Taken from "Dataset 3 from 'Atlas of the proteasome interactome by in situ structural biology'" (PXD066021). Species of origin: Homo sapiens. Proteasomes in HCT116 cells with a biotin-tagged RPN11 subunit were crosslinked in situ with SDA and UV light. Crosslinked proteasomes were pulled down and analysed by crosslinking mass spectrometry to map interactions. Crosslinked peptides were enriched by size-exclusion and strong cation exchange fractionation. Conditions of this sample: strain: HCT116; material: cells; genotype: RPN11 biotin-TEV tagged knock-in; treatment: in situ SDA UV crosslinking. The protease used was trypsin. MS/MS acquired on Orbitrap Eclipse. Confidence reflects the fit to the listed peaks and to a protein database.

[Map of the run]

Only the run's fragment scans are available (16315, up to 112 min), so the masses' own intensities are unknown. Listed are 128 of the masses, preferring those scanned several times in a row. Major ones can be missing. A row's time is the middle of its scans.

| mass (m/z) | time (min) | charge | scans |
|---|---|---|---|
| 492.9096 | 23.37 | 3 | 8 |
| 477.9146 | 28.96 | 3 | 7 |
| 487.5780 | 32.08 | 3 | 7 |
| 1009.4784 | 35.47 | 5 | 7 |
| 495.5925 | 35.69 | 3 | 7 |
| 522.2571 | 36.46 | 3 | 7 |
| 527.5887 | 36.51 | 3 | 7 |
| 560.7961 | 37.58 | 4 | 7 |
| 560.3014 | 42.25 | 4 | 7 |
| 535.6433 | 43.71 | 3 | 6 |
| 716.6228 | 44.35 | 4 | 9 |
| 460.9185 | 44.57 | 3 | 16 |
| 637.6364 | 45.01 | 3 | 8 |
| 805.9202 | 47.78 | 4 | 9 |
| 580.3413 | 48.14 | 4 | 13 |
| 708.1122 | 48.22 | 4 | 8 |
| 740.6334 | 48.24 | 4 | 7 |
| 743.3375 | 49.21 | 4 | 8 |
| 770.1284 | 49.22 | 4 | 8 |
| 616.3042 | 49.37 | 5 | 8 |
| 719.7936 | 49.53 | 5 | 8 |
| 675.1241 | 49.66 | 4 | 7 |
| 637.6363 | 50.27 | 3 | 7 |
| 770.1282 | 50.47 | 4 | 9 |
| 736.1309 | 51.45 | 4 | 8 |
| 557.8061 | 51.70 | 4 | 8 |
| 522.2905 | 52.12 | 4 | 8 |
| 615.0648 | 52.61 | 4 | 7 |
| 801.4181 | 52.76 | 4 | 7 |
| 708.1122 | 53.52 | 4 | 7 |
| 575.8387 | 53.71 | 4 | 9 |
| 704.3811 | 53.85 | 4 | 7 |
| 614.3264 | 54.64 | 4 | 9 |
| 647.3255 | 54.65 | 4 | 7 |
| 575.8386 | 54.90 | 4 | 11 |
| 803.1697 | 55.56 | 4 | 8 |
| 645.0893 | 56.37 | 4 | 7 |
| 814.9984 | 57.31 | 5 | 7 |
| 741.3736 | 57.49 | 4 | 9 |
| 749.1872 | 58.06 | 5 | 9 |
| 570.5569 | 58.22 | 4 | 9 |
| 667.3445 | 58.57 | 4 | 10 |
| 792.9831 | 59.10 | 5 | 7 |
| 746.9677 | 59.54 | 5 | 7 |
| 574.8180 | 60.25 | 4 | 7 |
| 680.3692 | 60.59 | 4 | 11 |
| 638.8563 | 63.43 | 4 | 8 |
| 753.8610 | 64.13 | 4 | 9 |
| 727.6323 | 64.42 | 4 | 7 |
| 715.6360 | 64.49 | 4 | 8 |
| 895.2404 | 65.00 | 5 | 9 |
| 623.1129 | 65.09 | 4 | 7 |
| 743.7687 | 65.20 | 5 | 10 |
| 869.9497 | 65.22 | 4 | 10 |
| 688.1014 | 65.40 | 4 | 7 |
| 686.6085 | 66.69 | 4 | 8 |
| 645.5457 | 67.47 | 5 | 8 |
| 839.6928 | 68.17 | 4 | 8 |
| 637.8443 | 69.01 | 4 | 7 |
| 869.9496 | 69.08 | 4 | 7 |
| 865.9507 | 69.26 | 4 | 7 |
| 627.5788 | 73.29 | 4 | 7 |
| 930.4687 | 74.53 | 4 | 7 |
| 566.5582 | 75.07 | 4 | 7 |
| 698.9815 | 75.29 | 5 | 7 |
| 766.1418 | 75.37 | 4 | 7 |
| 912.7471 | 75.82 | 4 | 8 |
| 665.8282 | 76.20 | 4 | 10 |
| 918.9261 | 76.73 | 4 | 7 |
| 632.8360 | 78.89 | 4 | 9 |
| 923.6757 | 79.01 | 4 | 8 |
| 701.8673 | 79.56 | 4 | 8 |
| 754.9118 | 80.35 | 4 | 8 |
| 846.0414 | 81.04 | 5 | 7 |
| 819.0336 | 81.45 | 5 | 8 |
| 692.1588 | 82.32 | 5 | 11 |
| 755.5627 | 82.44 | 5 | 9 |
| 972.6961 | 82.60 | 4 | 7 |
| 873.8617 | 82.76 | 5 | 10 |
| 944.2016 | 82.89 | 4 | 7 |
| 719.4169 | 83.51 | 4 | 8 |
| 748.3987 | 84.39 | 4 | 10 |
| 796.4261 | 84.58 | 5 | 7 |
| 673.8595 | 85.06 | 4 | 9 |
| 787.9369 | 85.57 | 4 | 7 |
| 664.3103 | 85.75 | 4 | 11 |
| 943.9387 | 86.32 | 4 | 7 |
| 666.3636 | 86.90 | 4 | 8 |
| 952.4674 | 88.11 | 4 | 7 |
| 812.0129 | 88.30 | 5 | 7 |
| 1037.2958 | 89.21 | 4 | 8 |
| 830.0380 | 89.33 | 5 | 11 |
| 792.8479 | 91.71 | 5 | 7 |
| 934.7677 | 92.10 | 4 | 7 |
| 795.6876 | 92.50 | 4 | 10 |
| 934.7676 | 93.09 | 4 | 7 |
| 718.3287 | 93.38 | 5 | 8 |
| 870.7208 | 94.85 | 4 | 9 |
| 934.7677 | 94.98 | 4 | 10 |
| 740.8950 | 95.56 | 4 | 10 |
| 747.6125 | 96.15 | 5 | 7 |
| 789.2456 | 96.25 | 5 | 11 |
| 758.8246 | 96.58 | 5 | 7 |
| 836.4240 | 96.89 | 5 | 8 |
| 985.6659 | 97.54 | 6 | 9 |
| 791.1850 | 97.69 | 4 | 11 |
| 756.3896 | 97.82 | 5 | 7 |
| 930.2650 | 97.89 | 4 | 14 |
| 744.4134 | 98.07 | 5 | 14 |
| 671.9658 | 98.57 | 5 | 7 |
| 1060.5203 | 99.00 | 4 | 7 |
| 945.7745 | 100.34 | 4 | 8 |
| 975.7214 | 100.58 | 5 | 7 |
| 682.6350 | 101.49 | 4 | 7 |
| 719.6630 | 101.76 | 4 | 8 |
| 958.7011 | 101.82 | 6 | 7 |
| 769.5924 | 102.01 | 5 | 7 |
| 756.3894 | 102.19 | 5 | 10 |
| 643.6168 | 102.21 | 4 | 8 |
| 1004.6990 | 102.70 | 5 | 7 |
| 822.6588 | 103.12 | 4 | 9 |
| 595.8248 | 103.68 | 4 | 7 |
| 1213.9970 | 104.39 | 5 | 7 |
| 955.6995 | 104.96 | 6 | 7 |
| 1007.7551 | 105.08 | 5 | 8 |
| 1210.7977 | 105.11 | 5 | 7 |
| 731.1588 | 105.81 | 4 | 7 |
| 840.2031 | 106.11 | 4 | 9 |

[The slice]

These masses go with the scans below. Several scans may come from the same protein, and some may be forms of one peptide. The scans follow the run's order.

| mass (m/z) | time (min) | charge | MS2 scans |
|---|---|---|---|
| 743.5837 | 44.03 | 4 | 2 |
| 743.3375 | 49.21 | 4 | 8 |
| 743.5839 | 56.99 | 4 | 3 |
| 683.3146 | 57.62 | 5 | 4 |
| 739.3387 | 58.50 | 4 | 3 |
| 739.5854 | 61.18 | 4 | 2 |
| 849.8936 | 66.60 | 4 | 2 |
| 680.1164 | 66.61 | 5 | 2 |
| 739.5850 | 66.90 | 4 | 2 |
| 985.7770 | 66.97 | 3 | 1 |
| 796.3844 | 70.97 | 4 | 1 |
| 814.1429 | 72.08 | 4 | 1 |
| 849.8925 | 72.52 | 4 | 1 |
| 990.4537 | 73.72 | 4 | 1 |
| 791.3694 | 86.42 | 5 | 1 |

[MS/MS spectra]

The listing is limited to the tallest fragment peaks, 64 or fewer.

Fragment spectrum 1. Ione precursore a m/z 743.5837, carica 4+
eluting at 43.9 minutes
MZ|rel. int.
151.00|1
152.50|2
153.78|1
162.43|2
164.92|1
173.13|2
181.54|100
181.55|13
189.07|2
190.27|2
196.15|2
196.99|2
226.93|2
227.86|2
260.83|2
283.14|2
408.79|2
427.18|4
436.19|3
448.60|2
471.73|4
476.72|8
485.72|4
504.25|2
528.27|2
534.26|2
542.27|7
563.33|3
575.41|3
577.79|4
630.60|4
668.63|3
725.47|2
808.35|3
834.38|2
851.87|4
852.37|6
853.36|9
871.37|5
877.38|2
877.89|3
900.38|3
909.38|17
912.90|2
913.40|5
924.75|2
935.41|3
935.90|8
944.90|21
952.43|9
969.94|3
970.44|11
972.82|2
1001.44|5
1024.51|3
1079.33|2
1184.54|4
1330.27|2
Suggested sequence: NSVC[Carbamidomethyl]HTATVIAN[Deamidated]SFM[Oxidation]HC[Carbamidomethyl]GTTSDQFLR [0.85]
Peak identities: 283.14 b3-H2O; 427.18 b8-H2O^2; 436.19 b8^2; 476.72 b9-H2O^2; 485.72 b9^2; 504.25 y9-NH3^2; 542.27 b10^2; 563.33 y4; 577.79 b11^2; 808.35 y13^2; 851.87 y14^2; 852.37 y14^2 M+1; 853.36 b8-H2O; 871.37 b8; 877.38 y15-CH4SO^2; 877.89 y15-CH4SO^2 M+1; 900.38 y15-H2O^2; 909.38 y15^2; 912.90 y16-CH4SO^2; 913.40 y16-CH4SO^2 M+1; 935.90 y16-H2O^2; 944.90 y16^2; 952.43 b9-H2O; 970.44 b9; 1001.44 y17^2; 1024.51 y9; 1184.54 y10

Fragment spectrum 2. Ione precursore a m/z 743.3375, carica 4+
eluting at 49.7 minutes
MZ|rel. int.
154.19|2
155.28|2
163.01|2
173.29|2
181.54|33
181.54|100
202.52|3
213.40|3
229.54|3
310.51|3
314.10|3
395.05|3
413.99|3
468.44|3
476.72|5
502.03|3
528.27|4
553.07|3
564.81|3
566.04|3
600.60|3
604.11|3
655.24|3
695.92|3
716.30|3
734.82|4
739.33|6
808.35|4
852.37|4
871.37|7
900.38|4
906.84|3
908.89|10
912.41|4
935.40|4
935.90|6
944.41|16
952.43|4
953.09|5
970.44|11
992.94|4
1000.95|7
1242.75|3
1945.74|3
Relative to scan 1, this peptide measures about 0.98 Da lighter. Shared peaks include that scan's b8, b9 and y13^2. Moved by the same mass, divided by the ion's charge: scan 1's y15^2 to 908.89, y16^2 to 944.41, y17^2 to 1000.95.
Suggested sequence: NSVC[Carbamidomethyl]HTATVIANSFM[Oxidation]HC[Carbamidomethyl]GTTSDQFLR [0.60]
Peak identities: 476.72 b9-H2O^2; 734.82 y12^2; 808.35 y13^2; 871.37 b8; 900.38 y15-NH3^2; 908.89 y15^2; 912.41 y16-CH4SO^2; 935.40 y16-H2O^2; 935.90 y16-NH3^2; 944.41 y16^2; 952.43 b9-H2O; 970.44 b9; 1000.95 y17^2

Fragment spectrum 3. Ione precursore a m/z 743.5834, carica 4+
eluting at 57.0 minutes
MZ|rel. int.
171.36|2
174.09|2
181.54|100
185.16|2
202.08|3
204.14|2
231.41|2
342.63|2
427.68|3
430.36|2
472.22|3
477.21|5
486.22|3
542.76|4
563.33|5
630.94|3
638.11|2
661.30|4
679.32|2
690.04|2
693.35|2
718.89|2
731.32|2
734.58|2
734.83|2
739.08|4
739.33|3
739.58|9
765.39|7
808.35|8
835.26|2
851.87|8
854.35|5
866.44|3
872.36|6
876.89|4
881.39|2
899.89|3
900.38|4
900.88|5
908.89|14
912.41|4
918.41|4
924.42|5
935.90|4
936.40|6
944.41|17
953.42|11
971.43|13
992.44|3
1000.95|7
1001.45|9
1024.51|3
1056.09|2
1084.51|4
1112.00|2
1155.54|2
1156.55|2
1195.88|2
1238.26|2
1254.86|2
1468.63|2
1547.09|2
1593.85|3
The same precursor as scan 1, but 13 min later. A modification may sit on another residue here, which would move the fragments between the two sites. Shared peaks include scan 1's y4, y9, y13^2 and y14^2.
Suggested sequence: N[Deamidated]SVC[Carbamidomethyl]HTATVIANSFM[Oxidation]HC[Carbamidomethyl]GTTSDQFLR [0.55]
Peak identities: 174.09 int NS-CO; 202.08 int NS; 427.68 b8-H2O^2; 477.21 b9-H2O^2; 486.22 b9^2; 542.76 b10^2; 563.33 y4; 661.30 y11^2; 739.08 precursor-H2O^4; 739.33 precursor-NH3^4; 765.39 y6; 808.35 y13^2; 851.87 y14^2; 854.35 b8-H2O; 866.44 y7; 872.36 b8; 876.89 y15-CH4SO^2; 899.89 y15-H2O^2; 900.38 y15-NH3^2; 900.88 y15-NH3^2 M+1; 908.89 y15^2; 912.41 y16-CH4SO^2; 935.90 y16-NH3^2; 936.40 y16-NH3^2 M+1; 944.41 y16^2; 953.42 b9-H2O; 971.43 b9; 992.44 y17-NH3^2; 1000.95 y17^2; 1001.45 y17^2 M+1; 1024.51 y9; 1084.51 b10; 1155.54 b11; 1156.55 b11 M+1; 1468.63 y12

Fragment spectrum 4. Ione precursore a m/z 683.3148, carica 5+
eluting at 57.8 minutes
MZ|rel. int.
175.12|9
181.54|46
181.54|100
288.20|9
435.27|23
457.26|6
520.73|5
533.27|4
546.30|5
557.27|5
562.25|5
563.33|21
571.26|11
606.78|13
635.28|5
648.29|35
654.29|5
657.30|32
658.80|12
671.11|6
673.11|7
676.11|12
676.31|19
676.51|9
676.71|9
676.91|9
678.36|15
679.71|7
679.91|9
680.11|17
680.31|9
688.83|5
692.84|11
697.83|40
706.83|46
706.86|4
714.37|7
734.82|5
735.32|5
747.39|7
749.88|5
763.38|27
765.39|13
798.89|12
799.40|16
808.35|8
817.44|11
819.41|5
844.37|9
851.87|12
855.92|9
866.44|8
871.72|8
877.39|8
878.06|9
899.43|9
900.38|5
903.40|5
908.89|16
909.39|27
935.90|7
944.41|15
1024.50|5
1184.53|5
Against scan 1, this peptide measures about 441.23 Da heavier. Shared peaks include scan 1's y4, y9, y10, y13^2 and y14^2.
Suggested sequence: DAVRN[Deamidated]SVC[Carbamidomethyl]HTATVIANSFM[Oxidation]HC[Carbamidomethyl]GTTSDQFLR [0.90]
Peak identities: 175.12 y1; 288.20 y2; 435.27 y3; 520.73 b9^2; 546.30 y4-NH3; 557.27 b5; 562.25 b10-H2O^2; 563.33 y4; 571.26 b10^2; 606.78 b11^2; 648.29 b12-H2O^2; 657.30 b12^2; 678.36 y5; 679.71 precursor-H2O^5; 679.91 precursor-NH3^5; 680.11 precursor-NH3^5 M+1; 680.31 precursor-NH3^5 M+2; 697.83 b13-H2O^2; 706.83 b13^2; 734.82 y12^2; 735.32 y12^2 M+1; 763.38 b14^2; 765.39 y6; 798.89 b15^2; 799.40 b15^2 M+1; 808.35 y13^2; 851.87 y14^2; 855.92 b16^2; 866.44 y7; 899.43 b17^2; 900.38 y15-NH3^2; 903.40 b8; 908.89 y15^2; 909.39 y15^2 M+1; 935.90 y16-NH3^2; 944.41 y16^2; 1024.50 y9; 1184.53 y10

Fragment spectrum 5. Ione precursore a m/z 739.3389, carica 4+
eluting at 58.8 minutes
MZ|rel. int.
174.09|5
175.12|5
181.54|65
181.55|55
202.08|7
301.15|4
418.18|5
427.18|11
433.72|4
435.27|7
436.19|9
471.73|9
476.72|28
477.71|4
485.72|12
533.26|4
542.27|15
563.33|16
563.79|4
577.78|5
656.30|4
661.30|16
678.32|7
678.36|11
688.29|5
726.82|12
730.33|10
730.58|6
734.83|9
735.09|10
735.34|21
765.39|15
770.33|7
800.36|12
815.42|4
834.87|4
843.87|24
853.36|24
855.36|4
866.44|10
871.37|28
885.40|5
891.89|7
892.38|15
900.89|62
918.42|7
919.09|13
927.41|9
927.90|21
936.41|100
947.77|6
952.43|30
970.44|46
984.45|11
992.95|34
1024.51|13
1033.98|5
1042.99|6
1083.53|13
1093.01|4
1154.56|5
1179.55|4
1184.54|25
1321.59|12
Compared with scan 1, this peptide measures about 16.98 Da lighter. Recurring here: that scan's b8^2, b9, b9^2, b10^2, b11^2, y4, y9 and y10. Moved by the same mass, divided by the ion's charge: scan 1's y15^2 to 900.89, y16^2 to 936.41, y17^2 to 992.95.
Suggested sequence: NSVC[Carbamidomethyl]HTATVIANSFMHC[Carbamidomethyl]GTTSDQFLR [0.99]
Peak identities: 174.09 a2; 175.12 y1; 202.08 b2; 301.15 b3; 427.18 b8-H2O^2; 433.72 y7^2; 435.27 y3; 436.19 b8^2; 476.72 b9-H2O^2; 485.72 b9^2; 533.26 b10-H2O^2; 542.27 b10^2; 563.33 y4; 577.78 b11^2; 661.30 y11^2; 678.32 b13^2; 678.36 y5; 726.82 y12^2; 734.83 precursor-H2O^4; 735.09 precursor-NH3^4; 735.34 precursor-NH3^4 M+1; 765.39 y6; 770.33 b7; 800.36 y13^2; 834.87 y14-H2O^2; 843.87 y14^2; 853.36 b8-H2O; 866.44 y7; 871.37 b8; 885.40 y23^3; 891.89 y15-H2O^2; 892.38 y15-NH3^2; 900.89 y15^2; 918.42 y24^3; 927.41 b25^3; 927.90 y16-NH3^2; 936.41 y16^2; 952.43 b9-H2O; 970.44 b9; 984.45 y17-NH3^2; 992.95 y17^2; 1024.51 y9; 1033.98 y18-NH3^2; 1083.53 b10; 1093.01 y19^2; 1154.56 b11; 1184.54 y10; 1321.59 y11

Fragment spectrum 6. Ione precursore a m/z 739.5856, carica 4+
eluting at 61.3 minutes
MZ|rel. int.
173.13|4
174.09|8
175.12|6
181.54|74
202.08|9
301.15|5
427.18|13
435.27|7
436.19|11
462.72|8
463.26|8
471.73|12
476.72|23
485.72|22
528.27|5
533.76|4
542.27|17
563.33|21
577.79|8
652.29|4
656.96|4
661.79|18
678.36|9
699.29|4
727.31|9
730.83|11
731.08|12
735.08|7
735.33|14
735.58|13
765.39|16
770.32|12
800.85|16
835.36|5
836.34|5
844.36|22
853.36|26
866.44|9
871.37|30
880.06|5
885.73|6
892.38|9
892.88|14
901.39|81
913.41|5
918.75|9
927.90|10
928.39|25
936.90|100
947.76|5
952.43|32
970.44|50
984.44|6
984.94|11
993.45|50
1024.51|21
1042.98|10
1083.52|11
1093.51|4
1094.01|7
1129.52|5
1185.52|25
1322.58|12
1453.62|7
Suggested sequence: no confident match

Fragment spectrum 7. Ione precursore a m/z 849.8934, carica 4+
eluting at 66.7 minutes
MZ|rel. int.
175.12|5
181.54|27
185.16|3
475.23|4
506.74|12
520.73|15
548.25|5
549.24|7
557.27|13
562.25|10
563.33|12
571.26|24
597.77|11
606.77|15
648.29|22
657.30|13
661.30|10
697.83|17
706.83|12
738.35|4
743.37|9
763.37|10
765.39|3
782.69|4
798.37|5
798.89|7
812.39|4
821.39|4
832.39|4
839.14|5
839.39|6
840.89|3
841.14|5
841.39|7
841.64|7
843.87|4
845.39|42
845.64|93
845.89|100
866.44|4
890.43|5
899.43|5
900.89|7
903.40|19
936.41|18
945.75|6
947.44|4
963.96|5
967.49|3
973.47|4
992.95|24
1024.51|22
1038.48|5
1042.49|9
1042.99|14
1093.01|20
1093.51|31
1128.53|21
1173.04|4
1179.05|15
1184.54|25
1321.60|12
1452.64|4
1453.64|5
Against scan 4, this peptide measures about 15.99 Da lighter. Recurring here: scan 4's b15^2, b17^2, y1, y4, y6, y7, y9 and y10. Moved by the same mass, divided by the ion's charge: that scan's y14^2 to 843.87, y15^2 to 900.89, y16^2 to 936.41.
Suggested sequence: DAVRN[Deamidated]SVC[Carbamidomethyl]HTATVIANSFMHC[Carbamidomethyl]GTTSDQFLR [0.95]
Peak identities: 175.12 y1; 520.73 b9^2; 557.27 b5; 562.25 b10-H2O^2; 563.33 y4; 571.26 b10^2; 597.77 b11-H2O^2; 606.77 b11^2; 648.29 b12-H2O^2; 657.30 b12^2; 661.30 y11^2; 697.83 b13-H2O^2; 706.83 b13^2; 738.35 b20^3; 743.37 b7; 763.37 b14^2; 765.39 y6; 798.89 b15^2; 843.87 y14^2; 845.39 precursor-H2O^4; 845.64 precursor-NH3^4; 845.89 precursor-NH3^4 M+1; 866.44 y7; 890.43 b17-H2O^2; 899.43 b17^2; 900.89 y15^2; 903.40 b8; 936.41 y16^2; 947.44 y25^3; 963.96 b18-H2O^2; 967.49 y8; 992.95 y17^2; 1024.51 y9; 1038.48 b19^2; 1042.49 y18^2; 1042.99 y18^2 M+1; 1093.01 y19^2; 1093.51 y19^2 M+1; 1128.53 y20^2; 1179.05 y21^2; 1184.54 y10; 1321.60 y11; 1452.64 y12; 1453.64 y12 M+1

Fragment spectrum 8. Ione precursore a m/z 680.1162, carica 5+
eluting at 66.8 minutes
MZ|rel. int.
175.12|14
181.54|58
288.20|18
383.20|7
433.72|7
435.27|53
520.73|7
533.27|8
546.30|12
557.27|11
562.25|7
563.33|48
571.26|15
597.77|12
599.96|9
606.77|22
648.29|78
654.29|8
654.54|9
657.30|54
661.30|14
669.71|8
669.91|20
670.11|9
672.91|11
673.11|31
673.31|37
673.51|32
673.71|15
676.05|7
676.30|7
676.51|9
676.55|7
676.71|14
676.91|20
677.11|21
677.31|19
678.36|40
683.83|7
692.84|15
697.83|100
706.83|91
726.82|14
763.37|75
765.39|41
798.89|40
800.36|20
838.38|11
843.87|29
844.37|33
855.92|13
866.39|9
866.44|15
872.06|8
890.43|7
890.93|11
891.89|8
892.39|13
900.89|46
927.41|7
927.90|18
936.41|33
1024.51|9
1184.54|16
The same neutral mass as scan 7, at another charge and at about the same time. The peaks in common include scan 7's y6, y7, y9, y10, y11^2, y14^2, y15^2 and y16^2.
Suggested sequence: DAVRN[Deamidated]SVC[Carbamidomethyl]HTATVIANSFMHC[Carbamidomethyl]GTTSDQFLR [0.95]
Peak identities: 175.12 y1; 288.20 y2; 383.20 y6^2; 433.72 y7^2; 435.27 y3; 520.73 b9^2; 546.30 y4-NH3; 557.27 b5; 562.25 b10-H2O^2; 563.33 y4; 571.26 b10^2; 597.77 b11-H2O^2; 599.96 b17^3; 606.77 b11^2; 648.29 b12-H2O^2; 657.30 b12^2; 661.30 y11^2; 676.51 precursor-H2O^5; 676.71 precursor-NH3^5; 676.91 precursor-NH3^5 M+1; 677.11 precursor-NH3^5 M+2; 677.31 precursor-NH3^5 M+3; 678.36 y5; 697.83 b13-H2O^2; 706.83 b13^2; 726.82 y12^2; 763.37 b14^2; 765.39 y6; 798.89 b15^2; 800.36 y13^2; 843.87 y14^2; 844.37 b23^3; 855.92 b16^2; 866.44 y7; 890.43 b17-H2O^2; 890.93 b17-H2O^2 M+1; 891.89 y15-H2O^2; 892.39 y15-NH3^2; 900.89 y15^2; 927.41 y16-H2O^2; 927.90 y16-NH3^2; 936.41 y16^2; 1024.51 y9; 1184.54 y10

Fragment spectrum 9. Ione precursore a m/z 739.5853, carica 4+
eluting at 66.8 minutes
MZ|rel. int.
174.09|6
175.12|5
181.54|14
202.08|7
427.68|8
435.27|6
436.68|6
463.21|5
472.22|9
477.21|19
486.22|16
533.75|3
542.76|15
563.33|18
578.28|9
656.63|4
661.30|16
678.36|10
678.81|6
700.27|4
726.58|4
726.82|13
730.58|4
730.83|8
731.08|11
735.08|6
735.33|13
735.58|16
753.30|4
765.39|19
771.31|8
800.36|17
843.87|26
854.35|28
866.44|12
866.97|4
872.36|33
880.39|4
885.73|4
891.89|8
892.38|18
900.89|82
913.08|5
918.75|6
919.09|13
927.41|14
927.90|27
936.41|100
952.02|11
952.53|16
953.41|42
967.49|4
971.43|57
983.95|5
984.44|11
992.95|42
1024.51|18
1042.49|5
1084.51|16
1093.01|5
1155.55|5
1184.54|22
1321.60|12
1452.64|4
Compared with scan 5, the neutral mass is about 0.99 Da heavier. Shared peaks include that scan's y11^2, y12^2, y13^2, y14^2, y15^2, y16^2, y17^2 and y19^2. Shifted by that mass, divided by the ion's charge: that scan's b7 to 771.31, b8 to 872.36, b8^2 to 436.68, b9 to 971.43, b9^2 to 486.22.
Suggested sequence: N[Deamidated]SVC[Carbamidomethyl]HTATVIANSFMHC[Carbamidomethyl]GTTSDQFLR [0.60]
Peak identities: 174.09 int NS-CO; 175.12 y1; 202.08 int NS; 427.68 b8-H2O^2; 435.27 y3; 436.68 b8^2; 477.21 b9-H2O^2; 486.22 b9^2; 533.75 b10-H2O^2; 542.76 b10^2; 563.33 y4; 578.28 b11^2; 661.30 y11^2; 678.36 y5; 678.81 b13^2; 700.27 b6; 726.82 y12^2; 735.08 precursor-H2O^4; 735.33 precursor-NH3^4; 735.58 precursor-NH3^4 M+1; 753.30 b7-H2O; 765.39 y6; 771.31 b7; 800.36 y13^2; 843.87 y14^2; 854.35 b8-H2O; 866.44 y7; 872.36 b8; 891.89 y15-H2O^2; 892.38 y15-NH3^2; 900.89 y15^2; 927.41 y16-H2O^2; 927.90 y16-NH3^2; 936.41 y16^2; 953.41 b9-H2O; 967.49 y8; 971.43 b9; 983.95 y17-H2O^2; 984.44 y17-NH3^2; 992.95 y17^2; 1024.51 y9; 1042.49 y18^2; 1084.51 b10; 1093.01 y19^2; 1155.55 b11; 1184.54 y10; 1321.60 y11; 1452.64 y12

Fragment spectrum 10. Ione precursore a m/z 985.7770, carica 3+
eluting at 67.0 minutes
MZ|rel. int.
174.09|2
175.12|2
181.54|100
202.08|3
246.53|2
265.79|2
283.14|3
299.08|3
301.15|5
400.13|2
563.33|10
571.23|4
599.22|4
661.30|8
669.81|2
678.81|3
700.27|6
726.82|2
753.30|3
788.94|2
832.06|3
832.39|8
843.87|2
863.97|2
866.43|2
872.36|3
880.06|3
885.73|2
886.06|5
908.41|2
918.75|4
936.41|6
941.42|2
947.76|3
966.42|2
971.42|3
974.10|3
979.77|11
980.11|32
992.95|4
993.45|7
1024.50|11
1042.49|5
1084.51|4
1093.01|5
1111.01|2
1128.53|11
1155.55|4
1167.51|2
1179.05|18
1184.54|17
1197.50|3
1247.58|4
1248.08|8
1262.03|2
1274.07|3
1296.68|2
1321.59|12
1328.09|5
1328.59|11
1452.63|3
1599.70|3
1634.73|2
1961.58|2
Suggested sequence: unassigned

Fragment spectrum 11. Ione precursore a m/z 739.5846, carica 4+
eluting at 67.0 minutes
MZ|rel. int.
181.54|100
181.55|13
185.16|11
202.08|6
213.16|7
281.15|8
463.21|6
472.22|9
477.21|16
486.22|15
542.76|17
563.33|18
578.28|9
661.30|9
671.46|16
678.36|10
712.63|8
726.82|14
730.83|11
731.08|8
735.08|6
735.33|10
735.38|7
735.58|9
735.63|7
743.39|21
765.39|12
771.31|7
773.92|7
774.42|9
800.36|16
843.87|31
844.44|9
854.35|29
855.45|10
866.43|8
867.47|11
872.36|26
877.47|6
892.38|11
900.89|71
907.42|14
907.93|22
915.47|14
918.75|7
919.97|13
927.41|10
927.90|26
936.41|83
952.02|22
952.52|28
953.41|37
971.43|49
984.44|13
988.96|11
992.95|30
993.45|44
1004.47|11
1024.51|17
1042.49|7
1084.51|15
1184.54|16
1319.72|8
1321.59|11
Against scan 5, the neutral mass is about 0.98 Da heavier. The peaks in common include scan 5's y11, y11^2, y12^2, y13^2, y14^2, y15^2, y16^2 and y17^2. Shifted by that mass, divided by the ion's charge: scan 5's b7 to 771.31, b8 to 872.36, b9 to 971.43, b9^2 to 486.22, b10 to 1084.51.
Suggested sequence: N[Deamidated]SVC[Carbamidomethyl]HTATVIANSFMHC[Carbamidomethyl]GTTSDQFLR [0.50]
Peak identities: 185.16 int VI-CO; 202.08 int NS; 213.16 int VI; 477.21 b9-H2O^2; 486.22 b9^2; 542.76 b10^2; 563.33 y4; 578.28 b11^2; 661.30 y11^2; 678.36 y5; 726.82 y12^2; 735.08 precursor-H2O^4; 735.33 precursor-NH3^4; 735.58 precursor-NH3^4 M+1; 765.39 y6; 771.31 b7; 800.36 y13^2; 843.87 y14^2; 854.35 b8-H2O; 866.43 y7; 872.36 b8; 892.38 y15-NH3^2; 900.89 y15^2; 927.41 y16-H2O^2; 927.90 y16-NH3^2; 936.41 y16^2; 953.41 b9-H2O; 971.43 b9; 984.44 y17-NH3^2; 992.95 y17^2; 993.45 y17^2 M+1; 1024.51 y9; 1042.49 y18^2; 1084.51 b10; 1184.54 y10; 1321.59 y11

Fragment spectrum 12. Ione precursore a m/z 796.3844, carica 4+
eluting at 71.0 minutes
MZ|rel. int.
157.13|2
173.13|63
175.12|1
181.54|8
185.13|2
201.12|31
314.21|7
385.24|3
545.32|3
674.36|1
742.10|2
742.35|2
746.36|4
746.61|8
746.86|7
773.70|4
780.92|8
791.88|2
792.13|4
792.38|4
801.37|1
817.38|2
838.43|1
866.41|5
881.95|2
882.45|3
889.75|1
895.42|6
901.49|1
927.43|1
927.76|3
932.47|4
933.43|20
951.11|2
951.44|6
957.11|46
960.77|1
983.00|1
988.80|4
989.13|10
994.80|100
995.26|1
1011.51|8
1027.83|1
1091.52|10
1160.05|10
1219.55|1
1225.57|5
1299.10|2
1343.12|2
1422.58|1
Suggested sequence: TVIANSFMHC[Carbamidomethyl]GTTSDQFLRDNLEWLAR [0.99]
Peak identities: 157.13 int IA-CO; 173.13 a2; 175.12 y1; 185.13 int IA; 201.12 b2; 314.21 b3; 385.24 b4; 545.32 y4; 674.36 y5; 746.36 y25^4; 746.61 y25^4 M+1; 746.86 y25^4 M+2; 773.70 y19^3; 780.92 y12^2; 791.88 precursor-H2O^4; 792.13 precursor-NH3^4; 792.38 precursor-NH3^4 M+1; 817.38 y20^3; 838.43 y13^2; 866.41 y21^3; 881.95 y14^2; 882.45 y14^2 M+1; 895.42 y22^3; 901.49 y7; 932.47 y15^2; 933.43 y23^3; 957.11 y24^3; 983.00 y16^2; 994.80 y25^3; 1011.51 y17^2; 1027.83 y26^3; 1091.52 y18^2; 1160.05 y19^2; 1225.57 y20^2; 1299.10 y21^2

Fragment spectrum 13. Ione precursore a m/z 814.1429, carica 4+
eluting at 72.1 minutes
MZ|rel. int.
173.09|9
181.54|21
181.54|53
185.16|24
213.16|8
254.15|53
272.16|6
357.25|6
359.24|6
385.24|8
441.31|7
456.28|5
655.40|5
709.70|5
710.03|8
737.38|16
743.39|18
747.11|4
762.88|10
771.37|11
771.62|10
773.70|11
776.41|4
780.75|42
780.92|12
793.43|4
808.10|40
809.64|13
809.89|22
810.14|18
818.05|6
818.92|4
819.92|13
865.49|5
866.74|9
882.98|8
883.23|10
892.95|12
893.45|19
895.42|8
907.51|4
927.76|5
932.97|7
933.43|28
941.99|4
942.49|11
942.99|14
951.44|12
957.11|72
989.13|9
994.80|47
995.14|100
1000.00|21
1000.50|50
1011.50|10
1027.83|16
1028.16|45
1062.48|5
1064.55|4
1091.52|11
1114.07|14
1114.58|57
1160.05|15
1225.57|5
Compared with scan 12, this peptide measures about 71.03 Da heavier. Shared peaks include that scan's y19^2, y19^3, y20^2, y22^3, y23^3, y24^3, y25^3 and y26^3. Shifted by that mass: scan 12's b2 to 272.16 (b3 here), b3 to 385.24 (b4 here), b4 to 456.28 (b5 here).
Suggested sequence: ATVIANSFMHC[Carbamidomethyl]GTTSDQFLRDNLEWLAR [0.90]
Peak identities: 173.09 b2; 254.15 b3-H2O; 272.16 b3; 357.25 a4; 359.24 y3; 385.24 b4; 456.28 b5; 773.70 y19^3; 780.92 y12^2; 809.64 precursor-H2O^4; 809.89 precursor-NH3^4; 810.14 precursor-NH3^4 M+1; 895.42 y22^3; 933.43 y23^3; 957.11 y24^3; 994.80 y25^3; 995.14 y25^3 M+1; 1011.50 y17^2; 1027.83 y26^3; 1028.16 y26^3 M+1; 1091.52 y18^2; 1160.05 y19^2; 1225.57 y20^2

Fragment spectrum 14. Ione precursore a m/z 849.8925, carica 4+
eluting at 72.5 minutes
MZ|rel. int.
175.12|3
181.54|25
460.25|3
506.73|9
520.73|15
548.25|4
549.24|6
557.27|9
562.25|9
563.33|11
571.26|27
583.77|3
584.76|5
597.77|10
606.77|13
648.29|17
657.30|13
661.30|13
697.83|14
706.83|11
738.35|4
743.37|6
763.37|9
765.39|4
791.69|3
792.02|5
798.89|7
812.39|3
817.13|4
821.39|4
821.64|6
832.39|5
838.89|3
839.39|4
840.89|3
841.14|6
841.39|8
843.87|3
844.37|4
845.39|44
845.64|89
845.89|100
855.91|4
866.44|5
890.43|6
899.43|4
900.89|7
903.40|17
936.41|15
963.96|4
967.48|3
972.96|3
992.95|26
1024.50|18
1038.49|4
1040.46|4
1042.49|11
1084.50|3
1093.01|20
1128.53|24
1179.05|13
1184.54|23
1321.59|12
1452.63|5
Same precursor as scan 7, but 6 min later. Recurring here: that scan's y14^2, y15^2, y16^2, y17^2, y18^2, y19^2, y20^2 and y21^2.
Suggested sequence: DAVRN[Deamidated]SVC[Carbamidomethyl]HTATVIANSFMHC[Carbamidomethyl]GTTSDQFLR [0.95]
Peak identities: 175.12 y1; 520.73 b9^2; 557.27 b5; 562.25 b10-H2O^2; 563.33 y4; 571.26 b10^2; 583.77 y10-H2O^2; 597.77 b11-H2O^2; 606.77 b11^2; 648.29 b12-H2O^2; 657.30 b12^2; 661.30 y11^2; 697.83 b13-H2O^2; 706.83 b13^2; 738.35 b20^3; 743.37 b7; 763.37 b14^2; 765.39 y6; 791.69 b21^3; 792.02 b21^3 M+1; 798.89 b15^2; 843.87 y14^2; 844.37 b23^3; 845.39 precursor-H2O^4; 845.64 precursor-NH3^4; 845.89 precursor-NH3^4 M+1; 855.91 b16^2; 866.44 y7; 890.43 b17-H2O^2; 899.43 b17^2; 900.89 y15^2; 903.40 b8; 936.41 y16^2; 963.96 b18-H2O^2; 967.48 y8; 972.96 b18^2; 992.95 y17^2; 1024.50 y9; 1038.49 b19^2; 1040.46 b9; 1042.49 y18^2; 1084.50 y19-NH3^2; 1093.01 y19^2; 1128.53 y20^2; 1179.05 y21^2; 1184.54 y10; 1321.59 y11; 1452.63 y12

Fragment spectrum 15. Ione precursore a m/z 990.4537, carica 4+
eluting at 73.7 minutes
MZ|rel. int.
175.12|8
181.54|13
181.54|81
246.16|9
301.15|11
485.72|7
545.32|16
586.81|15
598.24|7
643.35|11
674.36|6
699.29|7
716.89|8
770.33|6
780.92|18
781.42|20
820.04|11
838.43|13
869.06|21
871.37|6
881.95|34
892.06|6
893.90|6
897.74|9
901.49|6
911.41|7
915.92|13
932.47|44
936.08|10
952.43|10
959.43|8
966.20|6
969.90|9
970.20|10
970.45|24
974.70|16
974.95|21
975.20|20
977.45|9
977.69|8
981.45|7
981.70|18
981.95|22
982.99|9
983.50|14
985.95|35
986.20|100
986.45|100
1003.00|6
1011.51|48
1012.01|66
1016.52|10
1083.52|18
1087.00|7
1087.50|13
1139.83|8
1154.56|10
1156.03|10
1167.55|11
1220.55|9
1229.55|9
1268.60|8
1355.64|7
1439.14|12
Against scan 12, the neutral mass is about 776.28 Da heavier. Shared peaks include that scan's y5, y7, y12^2, y13^2, y14^2, y15^2, y16^2 and y17^2.
Suggested sequence: NSVC[Carbamidomethyl]HTATVIANSFM[Oxidation]HC[Trioxidation]GTTSDQFLRDNLEWLAR [0.85]
Peak identities: 175.12 y1; 246.16 y2; 301.15 b3; 485.72 b9^2; 545.32 y4; 586.81 y9^2; 598.24 b5; 643.35 y10^2; 674.36 y5; 699.29 b6; 716.89 y11^2; 770.33 b7; 780.92 y12^2; 781.42 y12^2 M+1; 838.43 y13^2; 871.37 b8; 881.95 y14^2; 893.90 b16^2; 897.74 y22^3; 901.49 y7; 932.47 y15^2; 952.43 b9-H2O; 959.43 y24^3; 970.45 b9; 982.99 y16^2; 983.50 y16^2 M+1; 985.95 precursor-H2O^4; 986.20 precursor-NH3^4; 986.45 precursor-NH3^4 M+1; 1003.00 y17-NH3^2; 1011.51 y17^2; 1012.01 y17^2 M+1; 1016.52 y8; 1083.52 b10; 1087.00 y18^2; 1087.50 y28^3; 1154.56 b11; 1268.60 b12; 1355.64 b13

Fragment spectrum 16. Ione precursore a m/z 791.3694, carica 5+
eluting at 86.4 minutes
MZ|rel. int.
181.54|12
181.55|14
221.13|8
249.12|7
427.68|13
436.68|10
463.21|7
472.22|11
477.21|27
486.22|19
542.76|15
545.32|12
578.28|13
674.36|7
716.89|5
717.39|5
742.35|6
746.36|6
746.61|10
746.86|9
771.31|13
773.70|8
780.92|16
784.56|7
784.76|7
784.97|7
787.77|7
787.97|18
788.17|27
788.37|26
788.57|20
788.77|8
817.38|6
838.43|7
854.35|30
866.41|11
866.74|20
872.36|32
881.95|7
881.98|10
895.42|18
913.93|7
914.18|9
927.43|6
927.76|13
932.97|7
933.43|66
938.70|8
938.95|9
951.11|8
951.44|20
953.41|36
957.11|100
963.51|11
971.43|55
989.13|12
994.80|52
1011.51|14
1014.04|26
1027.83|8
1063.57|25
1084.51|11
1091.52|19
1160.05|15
Compared with scan 13, the neutral mass is about 699.27 Da heavier. Shared peaks include scan 13's y18^2, y19^2, y19^3, y22^3, y23^3, y24^3, y25^3 and y26^3. Shifted by that mass: that scan's b2 to 872.36 (b8 here), b3 to 971.43 (b9 here), b4 to 1084.51 (b10 here).
Suggested sequence: N[Deamidated]SVC[Carbamidomethyl]HTATVIANSFMHC[Carbamidomethyl]GTTSDQFLRDNLEWLAR [0.95]
Peak identities: 427.68 b8-H2O^2; 436.68 b8^2; 477.21 b9-H2O^2; 486.22 b9^2; 542.76 b10^2; 545.32 y4; 578.28 b11^2; 674.36 y5; 716.89 y11^2; 717.39 y11^2 M+1; 771.31 b7; 773.70 y19^3; 780.92 y12^2; 787.77 precursor-H2O^5; 787.97 precursor-NH3^5; 788.17 precursor-NH3^5 M+1; 788.37 precursor-NH3^5 M+2; 788.57 precursor-NH3^5 M+3; 817.38 y20^3; 838.43 y13^2; 854.35 b8-H2O; 866.41 y21^3; 866.74 y21^3 M+1; 872.36 b8; 881.95 y14^2; 895.42 y22^3; 933.43 y23^3; 953.41 b9-H2O; 957.11 y24^3; 971.43 b9; 994.80 y25^3; 1011.51 y17^2; 1027.83 y26^3; 1084.51 b10; 1091.52 y18^2; 1160.05 y19^2

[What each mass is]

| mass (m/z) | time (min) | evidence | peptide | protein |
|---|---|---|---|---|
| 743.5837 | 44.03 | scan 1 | NSVC[Carbamidomethyl]HTATVIAN[Deamidated]SFM[Oxidation]HC[Carbamidomethyl]GTTSDQFLR | PSMD1 |
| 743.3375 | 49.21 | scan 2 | NSVC[Carbamidomethyl]HTATVIANSFM[Oxidation]HC[Carbamidomethyl]GTTSDQFLR (uncertain) | PSMD1, if the peptide is right |
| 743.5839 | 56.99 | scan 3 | N[Deamidated]SVC[Carbamidomethyl]HTATVIANSFM[Oxidation]HC[Carbamidomethyl]GTTSDQFLR (uncertain) | PSMD1, if the peptide is right |
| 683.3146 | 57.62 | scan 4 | DAVRN[Deamidated]SVC[Carbamidomethyl]HTATVIANSFM[Oxidation]HC[Carbamidomethyl]GTTSDQFLR | PSMD1 |
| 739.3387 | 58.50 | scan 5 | NSVC[Carbamidomethyl]HTATVIANSFMHC[Carbamidomethyl]GTTSDQFLR | PSMD1 |
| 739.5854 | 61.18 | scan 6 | unknown | - |
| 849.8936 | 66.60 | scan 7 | DAVRN[Deamidated]SVC[Carbamidomethyl]HTATVIANSFMHC[Carbamidomethyl]GTTSDQFLR | PSMD1 |
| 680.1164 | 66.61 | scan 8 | DAVRN[Deamidated]SVC[Carbamidomethyl]HTATVIANSFMHC[Carbamidomethyl]GTTSDQFLR | PSMD1 |
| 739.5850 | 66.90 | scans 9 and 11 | N[Deamidated]SVC[Carbamidomethyl]HTATVIANSFMHC[Carbamidomethyl]GTTSDQFLR (uncertain) | PSMD1, if the peptide is right |
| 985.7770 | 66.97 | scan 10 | unknown | - |
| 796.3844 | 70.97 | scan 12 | TVIANSFMHC[Carbamidomethyl]GTTSDQFLRDNLEWLAR | PSMD1 |
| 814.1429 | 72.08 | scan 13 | ATVIANSFMHC[Carbamidomethyl]GTTSDQFLRDNLEWLAR | PSMD1 |
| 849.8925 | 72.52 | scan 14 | DAVRN[Deamidated]SVC[Carbamidomethyl]HTATVIANSFMHC[Carbamidomethyl]GTTSDQFLR | PSMD1 |
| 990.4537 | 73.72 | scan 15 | NSVC[Carbamidomethyl]HTATVIANSFM[Oxidation]HC[Trioxidation]GTTSDQFLRDNLEWLAR | PSMD1 |
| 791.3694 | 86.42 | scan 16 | N[Deamidated]SVC[Carbamidomethyl]HTATVIANSFMHC[Carbamidomethyl]GTTSDQFLRDNLEWLAR | PSMD1 |

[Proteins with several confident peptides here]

- Scans 1, 4, 5, 7, 8, 12, 13, 14, 15 and 16: 5 peptides of 26S proteasome non-ATPase regulatory subunit 1 (PSMD1, Q99460). These scans cover residues 358-395 of its 953 residues. Scans 2, 3, 9 and 11 may belong here too.